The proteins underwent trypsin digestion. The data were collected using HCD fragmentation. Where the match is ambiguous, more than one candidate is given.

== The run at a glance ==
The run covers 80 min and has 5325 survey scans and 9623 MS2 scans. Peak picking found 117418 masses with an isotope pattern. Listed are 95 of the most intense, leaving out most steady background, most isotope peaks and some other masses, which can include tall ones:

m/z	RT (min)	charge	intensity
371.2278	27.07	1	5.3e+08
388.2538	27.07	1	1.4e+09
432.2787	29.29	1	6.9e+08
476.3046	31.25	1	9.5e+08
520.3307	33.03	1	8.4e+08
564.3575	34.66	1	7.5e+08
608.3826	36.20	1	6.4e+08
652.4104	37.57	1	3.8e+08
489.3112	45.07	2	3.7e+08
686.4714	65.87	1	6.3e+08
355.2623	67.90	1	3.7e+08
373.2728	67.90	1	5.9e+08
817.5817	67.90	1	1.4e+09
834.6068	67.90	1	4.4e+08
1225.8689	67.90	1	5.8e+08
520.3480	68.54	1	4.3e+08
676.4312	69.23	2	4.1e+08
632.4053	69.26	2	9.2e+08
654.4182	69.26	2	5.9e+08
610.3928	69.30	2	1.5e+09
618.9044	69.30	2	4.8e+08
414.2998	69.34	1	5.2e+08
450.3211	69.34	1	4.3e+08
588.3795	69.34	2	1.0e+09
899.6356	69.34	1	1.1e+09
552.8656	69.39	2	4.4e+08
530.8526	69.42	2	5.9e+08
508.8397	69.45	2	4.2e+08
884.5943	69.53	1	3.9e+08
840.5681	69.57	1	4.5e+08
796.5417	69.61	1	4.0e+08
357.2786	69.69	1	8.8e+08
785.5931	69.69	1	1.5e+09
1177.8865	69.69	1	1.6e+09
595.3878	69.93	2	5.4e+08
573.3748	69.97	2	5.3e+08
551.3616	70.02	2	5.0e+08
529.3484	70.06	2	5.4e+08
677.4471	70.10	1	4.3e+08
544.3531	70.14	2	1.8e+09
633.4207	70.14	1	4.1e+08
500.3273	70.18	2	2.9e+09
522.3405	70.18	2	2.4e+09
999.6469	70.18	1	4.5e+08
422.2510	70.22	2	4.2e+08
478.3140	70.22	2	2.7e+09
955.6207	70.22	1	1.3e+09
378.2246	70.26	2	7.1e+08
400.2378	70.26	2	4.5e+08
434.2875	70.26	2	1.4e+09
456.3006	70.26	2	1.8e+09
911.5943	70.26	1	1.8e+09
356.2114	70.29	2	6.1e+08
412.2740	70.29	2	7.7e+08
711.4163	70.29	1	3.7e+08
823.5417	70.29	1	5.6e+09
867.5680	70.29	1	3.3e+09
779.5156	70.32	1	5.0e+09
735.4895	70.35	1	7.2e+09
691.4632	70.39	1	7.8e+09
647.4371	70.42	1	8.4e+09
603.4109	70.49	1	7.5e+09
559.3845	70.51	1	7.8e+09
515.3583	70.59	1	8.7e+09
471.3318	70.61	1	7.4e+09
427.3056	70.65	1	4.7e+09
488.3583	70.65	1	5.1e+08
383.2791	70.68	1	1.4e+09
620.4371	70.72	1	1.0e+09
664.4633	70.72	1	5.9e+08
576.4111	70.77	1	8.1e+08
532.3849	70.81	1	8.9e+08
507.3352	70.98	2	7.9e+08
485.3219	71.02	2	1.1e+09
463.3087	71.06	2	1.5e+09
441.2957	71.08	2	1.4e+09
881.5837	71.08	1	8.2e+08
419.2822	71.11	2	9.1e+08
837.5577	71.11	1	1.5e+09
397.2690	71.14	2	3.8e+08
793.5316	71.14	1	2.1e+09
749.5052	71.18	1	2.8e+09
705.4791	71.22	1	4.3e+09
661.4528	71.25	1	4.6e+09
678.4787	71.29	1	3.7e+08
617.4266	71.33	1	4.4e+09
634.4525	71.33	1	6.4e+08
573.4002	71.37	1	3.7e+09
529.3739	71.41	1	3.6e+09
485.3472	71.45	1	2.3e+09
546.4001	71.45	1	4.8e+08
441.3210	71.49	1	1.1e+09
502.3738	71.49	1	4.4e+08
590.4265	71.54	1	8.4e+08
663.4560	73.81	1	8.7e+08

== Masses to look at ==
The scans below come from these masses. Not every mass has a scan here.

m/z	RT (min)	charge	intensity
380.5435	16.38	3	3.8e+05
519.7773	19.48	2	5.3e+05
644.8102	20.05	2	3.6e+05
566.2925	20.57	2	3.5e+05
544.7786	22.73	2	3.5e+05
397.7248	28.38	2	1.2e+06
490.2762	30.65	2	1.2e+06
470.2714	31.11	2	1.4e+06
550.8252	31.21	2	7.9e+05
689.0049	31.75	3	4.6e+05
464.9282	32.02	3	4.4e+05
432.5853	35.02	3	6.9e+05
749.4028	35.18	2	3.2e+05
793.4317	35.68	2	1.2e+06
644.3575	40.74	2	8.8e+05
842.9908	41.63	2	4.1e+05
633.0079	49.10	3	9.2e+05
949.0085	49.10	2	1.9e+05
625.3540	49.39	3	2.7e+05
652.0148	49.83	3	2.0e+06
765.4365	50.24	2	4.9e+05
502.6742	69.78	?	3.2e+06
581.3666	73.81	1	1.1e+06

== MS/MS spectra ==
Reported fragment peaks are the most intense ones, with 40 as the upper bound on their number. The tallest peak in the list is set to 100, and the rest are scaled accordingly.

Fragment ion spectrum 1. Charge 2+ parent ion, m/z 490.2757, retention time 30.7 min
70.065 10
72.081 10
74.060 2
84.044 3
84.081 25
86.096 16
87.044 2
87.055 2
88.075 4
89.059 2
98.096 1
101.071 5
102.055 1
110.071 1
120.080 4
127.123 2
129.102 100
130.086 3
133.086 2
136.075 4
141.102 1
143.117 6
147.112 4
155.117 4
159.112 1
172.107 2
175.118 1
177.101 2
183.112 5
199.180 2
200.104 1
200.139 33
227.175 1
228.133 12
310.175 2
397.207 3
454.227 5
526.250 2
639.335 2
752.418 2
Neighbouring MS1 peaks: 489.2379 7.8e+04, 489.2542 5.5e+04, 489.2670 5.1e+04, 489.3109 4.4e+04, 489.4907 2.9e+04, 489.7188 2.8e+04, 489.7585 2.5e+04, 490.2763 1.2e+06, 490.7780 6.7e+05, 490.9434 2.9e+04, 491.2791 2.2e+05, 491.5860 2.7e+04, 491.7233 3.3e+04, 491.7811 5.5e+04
Fragment annotation: 147.112: y_1; 310.175: y_2; 397.207: y_3; 526.250: y_4; 639.335: y_5; 752.418: y_6; 228.133: b_2; 130.086: y_1-NH3; 129.102: a_1; 200.139: a_2; 199.180: II-CO internal; 227.175: II internal; 72.081: V immonium; 84.044: E-H2O immonium; 84.081: K-NH3 immonium; 86.096: L/I immonium; 102.055: E immonium; 136.075: Y immonium
Leading candidate: (cam)-VAIIESYK 70%

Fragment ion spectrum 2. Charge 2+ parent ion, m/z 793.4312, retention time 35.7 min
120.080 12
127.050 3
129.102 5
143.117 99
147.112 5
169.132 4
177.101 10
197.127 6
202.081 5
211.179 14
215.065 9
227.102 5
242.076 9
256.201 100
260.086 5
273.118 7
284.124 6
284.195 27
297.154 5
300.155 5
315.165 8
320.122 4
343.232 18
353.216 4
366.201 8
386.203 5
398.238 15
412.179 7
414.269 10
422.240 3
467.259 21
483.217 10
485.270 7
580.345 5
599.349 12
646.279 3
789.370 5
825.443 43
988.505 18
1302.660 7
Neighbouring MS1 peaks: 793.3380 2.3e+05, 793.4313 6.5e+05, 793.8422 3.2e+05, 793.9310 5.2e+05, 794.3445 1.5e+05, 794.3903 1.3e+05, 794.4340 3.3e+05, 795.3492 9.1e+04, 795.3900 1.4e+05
Fragment annotation: 147.112: y_1; 343.232: y_3; 414.269: y_4; 599.349: y_6; 825.443: y_8; 988.505: y_9; 1302.660: y_12; 284.195: b_2; 398.238: b_3; 485.270: b_4; 129.102: y_1-H2O; 467.259: b_4-H2O; 580.345: b_5-H2O; 143.117: a_1; 256.201: a_2; 169.132: PV-CO internal; 197.127: PV internal; 202.081: NS internal; 227.102: PE internal; 284.124: PEG internal; 297.154: QAP internal; 315.165: INS internal; 412.179: PEGQ internal; 483.217: PEGQA internal
Leading candidate: (cam)-LINSLYPEGQAPVK 75%

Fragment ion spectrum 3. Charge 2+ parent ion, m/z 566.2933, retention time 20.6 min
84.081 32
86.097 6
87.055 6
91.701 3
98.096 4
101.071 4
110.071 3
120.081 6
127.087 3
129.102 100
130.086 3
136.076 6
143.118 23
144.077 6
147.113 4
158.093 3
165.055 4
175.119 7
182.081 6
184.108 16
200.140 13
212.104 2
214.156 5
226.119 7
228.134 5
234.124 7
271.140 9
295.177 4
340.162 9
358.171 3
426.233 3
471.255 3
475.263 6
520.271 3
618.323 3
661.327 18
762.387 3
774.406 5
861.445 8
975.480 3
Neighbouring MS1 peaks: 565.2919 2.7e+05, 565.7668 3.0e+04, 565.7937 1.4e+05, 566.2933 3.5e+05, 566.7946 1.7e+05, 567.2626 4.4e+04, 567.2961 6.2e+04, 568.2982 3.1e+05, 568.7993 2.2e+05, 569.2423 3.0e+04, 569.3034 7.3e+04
Fragment annotation: 175.119: y_1; 475.263: y_4; 661.327: y_6; 774.406: y_7; 861.445: y_8; 975.480: y_9; 271.140: b_2; 358.171: b_3; 471.255: b_4; 158.093: y_1-NH3; 340.162: b_3-H2O; 129.102: a_1; 86.097: L/I immonium; 87.055: N immonium; 101.071: Q immonium
Leading candidate: (cam)-VNSLGETAQR 90%

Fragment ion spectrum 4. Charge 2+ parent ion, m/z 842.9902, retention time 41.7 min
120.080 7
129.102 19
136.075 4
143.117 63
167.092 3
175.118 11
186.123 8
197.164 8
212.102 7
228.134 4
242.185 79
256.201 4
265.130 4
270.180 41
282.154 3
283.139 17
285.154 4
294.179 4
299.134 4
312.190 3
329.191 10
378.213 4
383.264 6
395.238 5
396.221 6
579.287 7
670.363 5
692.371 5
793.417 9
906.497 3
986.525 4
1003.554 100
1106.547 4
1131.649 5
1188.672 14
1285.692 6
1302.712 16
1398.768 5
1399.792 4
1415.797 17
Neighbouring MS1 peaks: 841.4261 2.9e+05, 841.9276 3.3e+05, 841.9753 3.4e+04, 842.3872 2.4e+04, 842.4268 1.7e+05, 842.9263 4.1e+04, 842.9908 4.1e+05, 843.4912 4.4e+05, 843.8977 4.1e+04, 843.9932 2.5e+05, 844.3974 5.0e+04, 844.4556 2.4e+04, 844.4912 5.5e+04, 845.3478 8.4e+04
Fragment annotation: 175.118: y_1; 579.287: y_4; 692.371: y_5; 793.417: y_6; 906.497: y_7; 1003.554: y_8; 1131.649: y_9; 1188.672: y_10; 1302.712: y_11; 1415.797: y_12; 270.180: b_2; 383.264: b_3; 986.525: y_8-NH3; 1285.692: y_11-NH3; 1398.768: y_12-NH3; 143.117: a_1; 242.185: a_2; 186.123: GK internal; 228.134: IN internal; 285.154: ING internal; 294.179: PIT-H2O internal; 312.190: PIT internal; 120.080: F immonium
Leading candidate: (cam)-LVINGKPITIFQER 70%

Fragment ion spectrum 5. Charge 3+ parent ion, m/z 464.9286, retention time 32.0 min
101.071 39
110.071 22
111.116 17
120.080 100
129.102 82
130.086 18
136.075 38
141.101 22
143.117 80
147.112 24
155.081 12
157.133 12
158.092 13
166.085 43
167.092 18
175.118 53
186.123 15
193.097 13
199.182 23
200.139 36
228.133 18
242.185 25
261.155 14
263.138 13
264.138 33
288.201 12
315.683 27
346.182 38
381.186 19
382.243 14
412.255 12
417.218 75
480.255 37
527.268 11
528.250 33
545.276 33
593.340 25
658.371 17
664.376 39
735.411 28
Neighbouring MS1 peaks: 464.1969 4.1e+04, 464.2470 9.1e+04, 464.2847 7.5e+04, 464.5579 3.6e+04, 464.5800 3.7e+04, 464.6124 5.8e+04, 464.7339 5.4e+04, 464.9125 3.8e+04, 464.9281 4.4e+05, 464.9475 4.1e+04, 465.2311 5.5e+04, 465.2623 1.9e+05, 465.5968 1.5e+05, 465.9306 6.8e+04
Fragment annotation: 175.118: y_1; 346.182: y_3; 417.218: y_4; 545.276: y_5; 381.186: b_3; 480.255: b_4; 593.340: b_5; 664.376: b_6; 735.411: b_7; 158.092: y_1-NH3; 528.250: y_5-NH3; 129.102: a_1; 101.071: Q immonium; 110.071: H immonium
Leading candidate: (cam)-VSHVLAALQAGNR 35%; alternatively VSH(cam)VLAALQAGNR 35%

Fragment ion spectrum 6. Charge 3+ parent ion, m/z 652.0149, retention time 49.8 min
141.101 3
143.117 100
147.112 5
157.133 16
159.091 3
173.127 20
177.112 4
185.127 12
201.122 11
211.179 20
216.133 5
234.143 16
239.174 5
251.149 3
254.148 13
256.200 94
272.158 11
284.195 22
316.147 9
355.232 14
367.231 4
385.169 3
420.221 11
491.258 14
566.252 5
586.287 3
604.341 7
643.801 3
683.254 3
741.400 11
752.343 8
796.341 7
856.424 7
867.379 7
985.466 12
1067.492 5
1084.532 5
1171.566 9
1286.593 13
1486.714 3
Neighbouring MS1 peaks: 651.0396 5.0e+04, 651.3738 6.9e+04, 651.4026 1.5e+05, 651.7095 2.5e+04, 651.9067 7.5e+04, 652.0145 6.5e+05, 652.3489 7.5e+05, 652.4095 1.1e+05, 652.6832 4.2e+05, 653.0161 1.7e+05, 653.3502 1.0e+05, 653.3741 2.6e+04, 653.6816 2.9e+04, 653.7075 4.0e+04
Fragment annotation: 147.112: y_1; 234.143: y_2; 420.221: y_3; 491.258: y_4; 604.341: y_5; 741.400: y_6; 856.424: y_7; 985.466: y_8; 1084.532: y_9; 1171.566: y_10; 586.287: y_10^2; 1286.593: y_11; 643.801: y_11^2; 1486.714: y_13; 284.195: b_2; 355.232: b_3; 216.133: y_2-H2O; 143.117: a_1; 256.200: a_2; 157.133: IA-CO internal; 173.127: LS-CO internal; 185.127: IA internal; 201.122: LS internal; 251.149: HL internal; 254.148: ALS-H2O internal; 272.158: ALS internal; 316.147: SID internal; 159.091: W immonium
Leading candidate: (cam)-LIALSIDSVEDHLAWSK 70%

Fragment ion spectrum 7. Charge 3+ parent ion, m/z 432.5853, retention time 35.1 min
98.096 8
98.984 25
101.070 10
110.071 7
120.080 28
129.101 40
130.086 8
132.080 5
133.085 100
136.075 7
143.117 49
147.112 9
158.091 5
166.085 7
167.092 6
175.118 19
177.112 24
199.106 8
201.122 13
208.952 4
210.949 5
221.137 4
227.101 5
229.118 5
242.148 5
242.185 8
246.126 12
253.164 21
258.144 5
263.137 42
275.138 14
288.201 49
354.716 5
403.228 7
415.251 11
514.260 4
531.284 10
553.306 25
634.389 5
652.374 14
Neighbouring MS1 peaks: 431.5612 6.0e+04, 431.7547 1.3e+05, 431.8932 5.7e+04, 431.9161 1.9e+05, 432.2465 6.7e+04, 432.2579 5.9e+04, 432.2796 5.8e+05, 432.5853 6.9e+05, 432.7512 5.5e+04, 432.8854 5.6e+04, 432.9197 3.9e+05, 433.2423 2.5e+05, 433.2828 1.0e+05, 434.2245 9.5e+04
Fragment annotation: 175.118: y_1; 288.201: y_2; 531.284: y_4; 553.306: b_5; 652.374: b_6; 158.091: y_1-NH3; 514.260: y_4-NH3
Leading candidate: ELPRGVLE(cam)GLR 70%

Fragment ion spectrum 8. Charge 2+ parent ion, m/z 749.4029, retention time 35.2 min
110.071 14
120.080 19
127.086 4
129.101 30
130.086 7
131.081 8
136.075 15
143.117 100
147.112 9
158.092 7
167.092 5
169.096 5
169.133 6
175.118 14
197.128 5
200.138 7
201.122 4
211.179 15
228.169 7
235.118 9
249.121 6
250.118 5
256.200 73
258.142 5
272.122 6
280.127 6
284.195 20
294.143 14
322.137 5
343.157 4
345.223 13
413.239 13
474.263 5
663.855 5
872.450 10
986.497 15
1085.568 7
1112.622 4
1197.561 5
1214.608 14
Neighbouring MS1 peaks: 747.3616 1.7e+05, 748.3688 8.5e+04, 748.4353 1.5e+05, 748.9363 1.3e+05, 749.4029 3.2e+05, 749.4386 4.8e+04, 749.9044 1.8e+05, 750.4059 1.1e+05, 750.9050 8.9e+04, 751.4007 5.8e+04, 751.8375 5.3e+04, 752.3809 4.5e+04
Fragment annotation: 175.118: y_1; 345.223: y_3; 474.263: y_4; 872.450: y_8; 986.497: y_9; 1085.568: y_10; 1214.608: y_11; 284.195: b_2; 413.239: b_3; 158.092: y_1-NH3; 143.117: a_1; 256.200: a_2; 343.157: EVN internal
Leading candidate: (cam)-LIEVNGQNVEGLR 65%

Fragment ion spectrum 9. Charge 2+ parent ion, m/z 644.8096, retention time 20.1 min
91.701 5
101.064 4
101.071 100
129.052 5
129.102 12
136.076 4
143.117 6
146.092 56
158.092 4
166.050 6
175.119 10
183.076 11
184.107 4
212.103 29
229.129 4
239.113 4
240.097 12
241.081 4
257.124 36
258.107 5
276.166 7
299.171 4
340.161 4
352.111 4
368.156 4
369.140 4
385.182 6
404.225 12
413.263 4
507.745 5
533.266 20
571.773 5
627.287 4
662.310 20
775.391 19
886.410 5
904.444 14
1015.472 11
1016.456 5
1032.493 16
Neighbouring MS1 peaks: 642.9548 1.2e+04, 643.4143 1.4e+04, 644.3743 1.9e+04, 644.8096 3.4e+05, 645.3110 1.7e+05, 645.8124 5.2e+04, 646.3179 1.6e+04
Fragment annotation: 175.119: y_1; 276.166: y_2; 404.225: y_3; 533.266: y_4; 662.310: y_5; 775.391: y_6; 904.444: y_7; 1032.493: y_8; 257.124: b_2; 385.182: b_3; 158.092: y_1-NH3; 1015.472: y_8-NH3; 507.745: y_8-H2O^2; 571.773: y_9-H2O^2; 239.113: b_2-H2O; 240.097: b_2-NH3; 368.156: b_3-NH3; 101.071: a_1; 229.129: a_2; 258.107: QE internal
Leading candidate: (cam)-AQQELEEQTR 60%

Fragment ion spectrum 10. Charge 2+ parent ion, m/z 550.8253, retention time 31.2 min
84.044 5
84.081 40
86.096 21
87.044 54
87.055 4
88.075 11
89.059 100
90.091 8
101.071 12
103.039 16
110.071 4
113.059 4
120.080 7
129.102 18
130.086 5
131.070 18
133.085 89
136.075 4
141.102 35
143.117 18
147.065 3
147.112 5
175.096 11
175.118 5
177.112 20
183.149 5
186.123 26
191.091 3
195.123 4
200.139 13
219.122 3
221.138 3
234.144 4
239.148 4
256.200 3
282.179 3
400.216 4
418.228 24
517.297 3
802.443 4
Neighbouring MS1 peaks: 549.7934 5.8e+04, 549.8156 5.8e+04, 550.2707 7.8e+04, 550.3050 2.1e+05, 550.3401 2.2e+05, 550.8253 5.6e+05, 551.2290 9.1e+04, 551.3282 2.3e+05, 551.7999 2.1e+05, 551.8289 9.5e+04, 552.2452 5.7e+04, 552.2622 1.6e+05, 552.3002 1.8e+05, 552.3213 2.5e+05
Fragment annotation: 147.112: y_1; 234.144: y_2; 418.228: y_4; 517.297: y_5; 802.443: y_7; 186.123: b_1; 129.102: y_1-H2O; 130.086: y_1-NH3; 400.216: y_4-H2O; 282.179: b_2-NH3; 84.081: K-NH3 immonium; 86.096: L/I immonium
Leading candidate: (cam)-KLVWVPSSK 85%; alternatively K(cam)LVWVPSSK 5%

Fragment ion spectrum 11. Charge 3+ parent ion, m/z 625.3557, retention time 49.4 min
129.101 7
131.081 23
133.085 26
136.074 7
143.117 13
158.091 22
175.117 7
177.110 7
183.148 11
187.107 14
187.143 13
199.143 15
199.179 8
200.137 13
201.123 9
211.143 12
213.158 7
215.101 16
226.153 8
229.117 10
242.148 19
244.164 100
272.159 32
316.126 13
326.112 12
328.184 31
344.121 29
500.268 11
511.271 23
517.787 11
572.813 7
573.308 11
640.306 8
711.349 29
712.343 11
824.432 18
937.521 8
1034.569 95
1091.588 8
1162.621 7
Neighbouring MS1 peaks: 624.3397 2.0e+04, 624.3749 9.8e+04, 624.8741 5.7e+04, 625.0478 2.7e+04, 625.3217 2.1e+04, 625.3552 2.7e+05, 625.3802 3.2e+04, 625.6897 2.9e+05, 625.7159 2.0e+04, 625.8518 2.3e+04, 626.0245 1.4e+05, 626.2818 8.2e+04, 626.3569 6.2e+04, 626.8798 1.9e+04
Fragment annotation: 175.117: y_1; 511.271: y_4; 640.306: y_5; 711.349: y_6; 824.432: y_7; 1034.569: y_9; 517.787: y_9^2; 1162.621: y_10; 272.159: b_2; 500.268: b_4; 937.521: b_8; 158.091: y_1-NH3; 572.813: y_10-H2O^2; 573.308: y_10-NH3^2; 131.081: a_1; 244.164: a_2; 183.148: PL-CO internal; 187.107: DV-CO internal; 201.123: ID-CO internal; 211.143: PL internal; 213.158: VL internal; 215.101: DV internal; 229.117: ID internal; 242.148: LQ internal; 328.184: IDV internal
Leading candidate: (cam)-TLIDVLQPLIAEHQAR 70%

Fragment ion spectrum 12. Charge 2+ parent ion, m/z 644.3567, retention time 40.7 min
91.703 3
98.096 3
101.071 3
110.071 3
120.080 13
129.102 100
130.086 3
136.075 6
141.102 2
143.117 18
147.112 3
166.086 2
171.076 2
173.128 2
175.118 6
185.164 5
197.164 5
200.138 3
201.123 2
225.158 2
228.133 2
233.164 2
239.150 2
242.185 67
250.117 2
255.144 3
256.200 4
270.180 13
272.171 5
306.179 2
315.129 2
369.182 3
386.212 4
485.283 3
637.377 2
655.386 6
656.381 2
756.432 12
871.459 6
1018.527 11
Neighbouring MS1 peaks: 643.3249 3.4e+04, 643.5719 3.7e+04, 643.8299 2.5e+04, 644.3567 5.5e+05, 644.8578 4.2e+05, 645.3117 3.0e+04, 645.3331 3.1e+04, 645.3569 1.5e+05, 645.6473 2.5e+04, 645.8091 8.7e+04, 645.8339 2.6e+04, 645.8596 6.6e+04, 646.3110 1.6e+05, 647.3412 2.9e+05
Fragment annotation: 175.118: y_1; 272.171: y_2; 386.212: y_3; 485.283: y_4; 655.386: y_6; 756.432: y_7; 871.459: y_8; 1018.527: y_9; 270.180: b_2; 255.144: y_2-NH3; 369.182: y_3-NH3; 129.102: a_1; 242.185: a_2; 120.080: F immonium
Leading candidate: (cam)-VLFDTGLVNPR 75%

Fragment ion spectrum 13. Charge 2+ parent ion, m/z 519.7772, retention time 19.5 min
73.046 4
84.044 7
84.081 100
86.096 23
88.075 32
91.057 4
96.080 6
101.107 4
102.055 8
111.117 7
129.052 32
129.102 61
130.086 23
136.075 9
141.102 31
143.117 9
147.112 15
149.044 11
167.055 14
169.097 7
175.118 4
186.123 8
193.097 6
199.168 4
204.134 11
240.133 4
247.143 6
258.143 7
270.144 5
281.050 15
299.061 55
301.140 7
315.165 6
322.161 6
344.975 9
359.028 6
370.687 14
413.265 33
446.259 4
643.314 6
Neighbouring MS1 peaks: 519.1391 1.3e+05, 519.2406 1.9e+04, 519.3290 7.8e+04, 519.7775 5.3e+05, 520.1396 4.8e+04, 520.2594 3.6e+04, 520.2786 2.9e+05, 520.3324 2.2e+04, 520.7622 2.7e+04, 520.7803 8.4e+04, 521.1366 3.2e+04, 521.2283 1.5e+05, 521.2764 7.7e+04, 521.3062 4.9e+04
Fragment annotation: -
Leading candidate: unknown

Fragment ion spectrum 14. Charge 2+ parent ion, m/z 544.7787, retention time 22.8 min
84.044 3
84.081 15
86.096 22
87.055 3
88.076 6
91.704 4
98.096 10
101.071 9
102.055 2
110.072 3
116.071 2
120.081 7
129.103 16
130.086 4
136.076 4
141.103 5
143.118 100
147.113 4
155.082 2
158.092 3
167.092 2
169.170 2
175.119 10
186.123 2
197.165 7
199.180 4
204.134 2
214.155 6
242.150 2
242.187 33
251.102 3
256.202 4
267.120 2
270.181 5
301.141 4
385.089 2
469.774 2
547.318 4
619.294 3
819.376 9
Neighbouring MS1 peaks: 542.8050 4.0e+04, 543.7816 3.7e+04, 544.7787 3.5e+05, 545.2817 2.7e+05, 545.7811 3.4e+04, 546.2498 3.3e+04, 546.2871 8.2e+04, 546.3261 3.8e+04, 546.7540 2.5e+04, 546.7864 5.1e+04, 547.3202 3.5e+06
Fragment annotation: -
Leading candidate: unidentified

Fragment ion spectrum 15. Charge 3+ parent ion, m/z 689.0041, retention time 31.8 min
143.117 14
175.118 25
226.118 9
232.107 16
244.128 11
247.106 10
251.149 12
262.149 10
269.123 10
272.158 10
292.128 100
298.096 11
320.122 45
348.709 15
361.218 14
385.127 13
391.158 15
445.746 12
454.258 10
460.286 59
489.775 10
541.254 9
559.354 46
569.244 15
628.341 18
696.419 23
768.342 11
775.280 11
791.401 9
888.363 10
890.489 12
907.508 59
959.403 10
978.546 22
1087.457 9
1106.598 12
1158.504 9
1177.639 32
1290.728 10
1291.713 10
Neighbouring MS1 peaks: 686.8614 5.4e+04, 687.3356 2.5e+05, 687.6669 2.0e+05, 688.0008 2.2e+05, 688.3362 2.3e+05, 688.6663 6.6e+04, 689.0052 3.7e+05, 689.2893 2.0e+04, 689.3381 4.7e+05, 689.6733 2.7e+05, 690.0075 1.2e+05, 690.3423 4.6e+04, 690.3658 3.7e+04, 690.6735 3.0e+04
Fragment annotation: 175.118: y_1; 262.149: y_2; 361.218: y_3; 460.286: y_4; 559.354: y_5; 696.419: y_6; 348.709: y_6^2; 907.508: y_8; 454.258: y_8^2; 978.546: y_9; 489.775: y_9^2; 1106.598: y_10; 1177.639: y_11; 1290.728: y_12; 320.122: b_2; 391.158: b_3; 775.280: b_6; 888.363: b_7; 959.403: b_8; 1087.457: b_9; 1158.504: b_10; 890.489: y_8-NH3; 445.746: y_8-NH3^2; 292.128: a_2; 251.149: HL internal; 298.096: C(cam)H internal; 385.127: SC(cam)H internal
Leading candidate: (cam)-DFASC(cam)HLAQAPNHVVVSR 75%

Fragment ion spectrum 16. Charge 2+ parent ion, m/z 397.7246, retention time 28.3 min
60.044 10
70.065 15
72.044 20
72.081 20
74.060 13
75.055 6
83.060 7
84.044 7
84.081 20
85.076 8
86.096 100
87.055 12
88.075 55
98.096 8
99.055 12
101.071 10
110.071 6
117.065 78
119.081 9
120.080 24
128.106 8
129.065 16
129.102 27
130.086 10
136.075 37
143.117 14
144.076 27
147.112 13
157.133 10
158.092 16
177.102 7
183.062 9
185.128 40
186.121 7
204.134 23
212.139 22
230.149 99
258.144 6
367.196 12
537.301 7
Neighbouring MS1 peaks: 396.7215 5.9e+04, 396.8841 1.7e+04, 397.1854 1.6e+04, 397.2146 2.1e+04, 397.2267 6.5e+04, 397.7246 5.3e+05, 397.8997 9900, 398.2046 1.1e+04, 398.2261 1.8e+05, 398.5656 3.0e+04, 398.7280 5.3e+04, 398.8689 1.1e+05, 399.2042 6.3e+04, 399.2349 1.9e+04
Fragment annotation: 147.112: y_1; 204.134: y_2; 367.196: y_3; 537.301: y_5; 258.144: b_2; 129.102: y_1-H2O; 130.086: y_1-NH3; 186.121: y_2-H2O; 117.065: a_1; 230.149: a_2; 60.044: S immonium; 84.081: K-NH3 immonium; 86.096: L/I immonium; 136.075: Y immonium
Leading candidate: (cam)-SLGLYGK 60%

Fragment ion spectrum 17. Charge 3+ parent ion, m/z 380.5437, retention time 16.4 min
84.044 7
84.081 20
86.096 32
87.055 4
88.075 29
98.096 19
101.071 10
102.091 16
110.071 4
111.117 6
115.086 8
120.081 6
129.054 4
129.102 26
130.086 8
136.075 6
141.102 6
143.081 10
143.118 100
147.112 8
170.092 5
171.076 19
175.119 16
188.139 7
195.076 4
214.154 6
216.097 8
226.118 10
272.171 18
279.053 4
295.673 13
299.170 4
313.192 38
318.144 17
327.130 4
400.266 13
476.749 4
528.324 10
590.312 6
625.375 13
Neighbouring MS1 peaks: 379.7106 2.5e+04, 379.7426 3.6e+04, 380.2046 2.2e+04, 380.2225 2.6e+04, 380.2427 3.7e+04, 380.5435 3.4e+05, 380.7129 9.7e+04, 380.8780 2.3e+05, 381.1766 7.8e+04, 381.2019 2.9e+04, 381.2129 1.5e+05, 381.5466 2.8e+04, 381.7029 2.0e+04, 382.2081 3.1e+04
Fragment annotation: 175.119: y_1; 272.171: y_2; 400.266: y_3; 528.324: y_4; 625.375: y_5; 313.192: y_5^2; 299.170: b_2; 476.749: y_8-NH3^2; 143.118: a_1; 226.118: PQ internal; 84.044: Q-NH3 immonium; 84.081: K-NH3 immonium; 86.096: L/I immonium; 101.071: Q immonium
Leading candidate: (cam)-IQTDPQKPR 75%

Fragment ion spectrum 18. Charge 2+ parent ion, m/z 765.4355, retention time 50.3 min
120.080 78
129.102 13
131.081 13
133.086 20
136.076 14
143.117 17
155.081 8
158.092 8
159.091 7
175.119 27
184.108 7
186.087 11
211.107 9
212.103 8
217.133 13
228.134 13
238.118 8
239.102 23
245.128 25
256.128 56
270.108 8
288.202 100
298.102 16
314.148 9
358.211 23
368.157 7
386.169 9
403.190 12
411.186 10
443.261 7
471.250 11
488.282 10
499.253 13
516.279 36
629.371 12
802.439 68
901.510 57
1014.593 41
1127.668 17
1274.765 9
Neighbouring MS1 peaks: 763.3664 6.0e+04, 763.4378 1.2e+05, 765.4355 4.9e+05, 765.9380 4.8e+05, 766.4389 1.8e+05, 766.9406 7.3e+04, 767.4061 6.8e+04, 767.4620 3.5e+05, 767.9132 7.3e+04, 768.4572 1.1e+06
Fragment annotation: 175.119: y_1; 288.202: y_2; 802.439: y_7; 901.510: y_8; 1014.593: y_9; 256.128: b_2; 516.279: b_4; 629.371: b_5; 158.092: y_1-NH3; 238.118: b_2-H2O; 131.081: a_1; 228.134: a_2; 488.282: a_4; 217.133: PF-CO internal; 245.128: PF internal; 358.211: PFL internal; 120.080: F immonium
Leading candidate: (cam)-TPFLLVGTQIDLR 70%

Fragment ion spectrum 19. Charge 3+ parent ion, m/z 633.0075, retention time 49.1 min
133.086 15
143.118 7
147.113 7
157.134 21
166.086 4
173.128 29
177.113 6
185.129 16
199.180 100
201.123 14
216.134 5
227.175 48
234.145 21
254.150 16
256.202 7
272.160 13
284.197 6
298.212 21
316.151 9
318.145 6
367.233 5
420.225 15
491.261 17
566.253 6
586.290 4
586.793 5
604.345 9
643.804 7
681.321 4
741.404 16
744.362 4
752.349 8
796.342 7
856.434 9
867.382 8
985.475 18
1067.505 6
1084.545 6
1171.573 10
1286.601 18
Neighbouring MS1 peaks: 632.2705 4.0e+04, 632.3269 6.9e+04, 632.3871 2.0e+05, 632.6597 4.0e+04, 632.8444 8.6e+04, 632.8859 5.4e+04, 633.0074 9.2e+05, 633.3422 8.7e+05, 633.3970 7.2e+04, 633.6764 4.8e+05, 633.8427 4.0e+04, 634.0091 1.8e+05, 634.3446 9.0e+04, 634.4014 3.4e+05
Fragment annotation: 147.113: y_1; 234.145: y_2; 420.225: y_3; 491.261: y_4; 604.345: y_5; 741.404: y_6; 856.434: y_7; 985.475: y_8; 1084.545: y_9; 1171.573: y_10; 586.290: y_10^2; 1286.601: y_11; 643.804: y_11^2; 227.175: b_2; 298.212: b_3; 216.134: y_2-H2O; 199.180: a_2; 157.134: IA-CO internal; 173.128: LS-CO internal; 185.129: IA internal; 201.123: LS internal; 254.150: ALS-H2O internal; 272.160: ALS internal; 316.151: SID internal; 586.793: y_10^2 M+1
Leading candidate: LIALSIDSVEDHLAWSK 99%

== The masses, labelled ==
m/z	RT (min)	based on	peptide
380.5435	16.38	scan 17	(cam)-IQTDPQKPR (uncertain)
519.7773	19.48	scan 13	not assigned
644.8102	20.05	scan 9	(cam)-AQQELEEQTR (uncertain)
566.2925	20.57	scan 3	(cam)-VNSLGETAQR
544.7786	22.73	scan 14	not assigned
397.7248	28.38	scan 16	(cam)-SLGLYGK (uncertain)
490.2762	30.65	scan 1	(cam)-VAIIESYK (uncertain)
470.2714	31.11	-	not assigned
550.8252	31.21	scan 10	(cam)-KLVWVPSSK (site uncertain)
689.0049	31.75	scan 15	(cam)-DFASC(cam)HLAQAPNHVVVSR (uncertain)
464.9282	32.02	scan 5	(cam)-VSHVLAALQAGNR (only a guess)
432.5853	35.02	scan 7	ELPRGVLE(cam)GLR (uncertain)
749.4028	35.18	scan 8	(cam)-LIEVNGQNVEGLR (uncertain)
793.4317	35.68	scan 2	(cam)-LINSLYPEGQAPVK (uncertain)
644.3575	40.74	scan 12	(cam)-VLFDTGLVNPR (uncertain)
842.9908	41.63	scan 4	(cam)-LVINGKPITIFQER (uncertain)
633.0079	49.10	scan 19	LIALSIDSVEDHLAWSK
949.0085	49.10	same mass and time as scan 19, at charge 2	LIALSIDSVEDHLAWSK
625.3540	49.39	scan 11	(cam)-TLIDVLQPLIAEHQAR (uncertain)
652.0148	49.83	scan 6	(cam)-LIALSIDSVEDHLAWSK (uncertain)
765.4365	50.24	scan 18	(cam)-TPFLLVGTQIDLR (uncertain)
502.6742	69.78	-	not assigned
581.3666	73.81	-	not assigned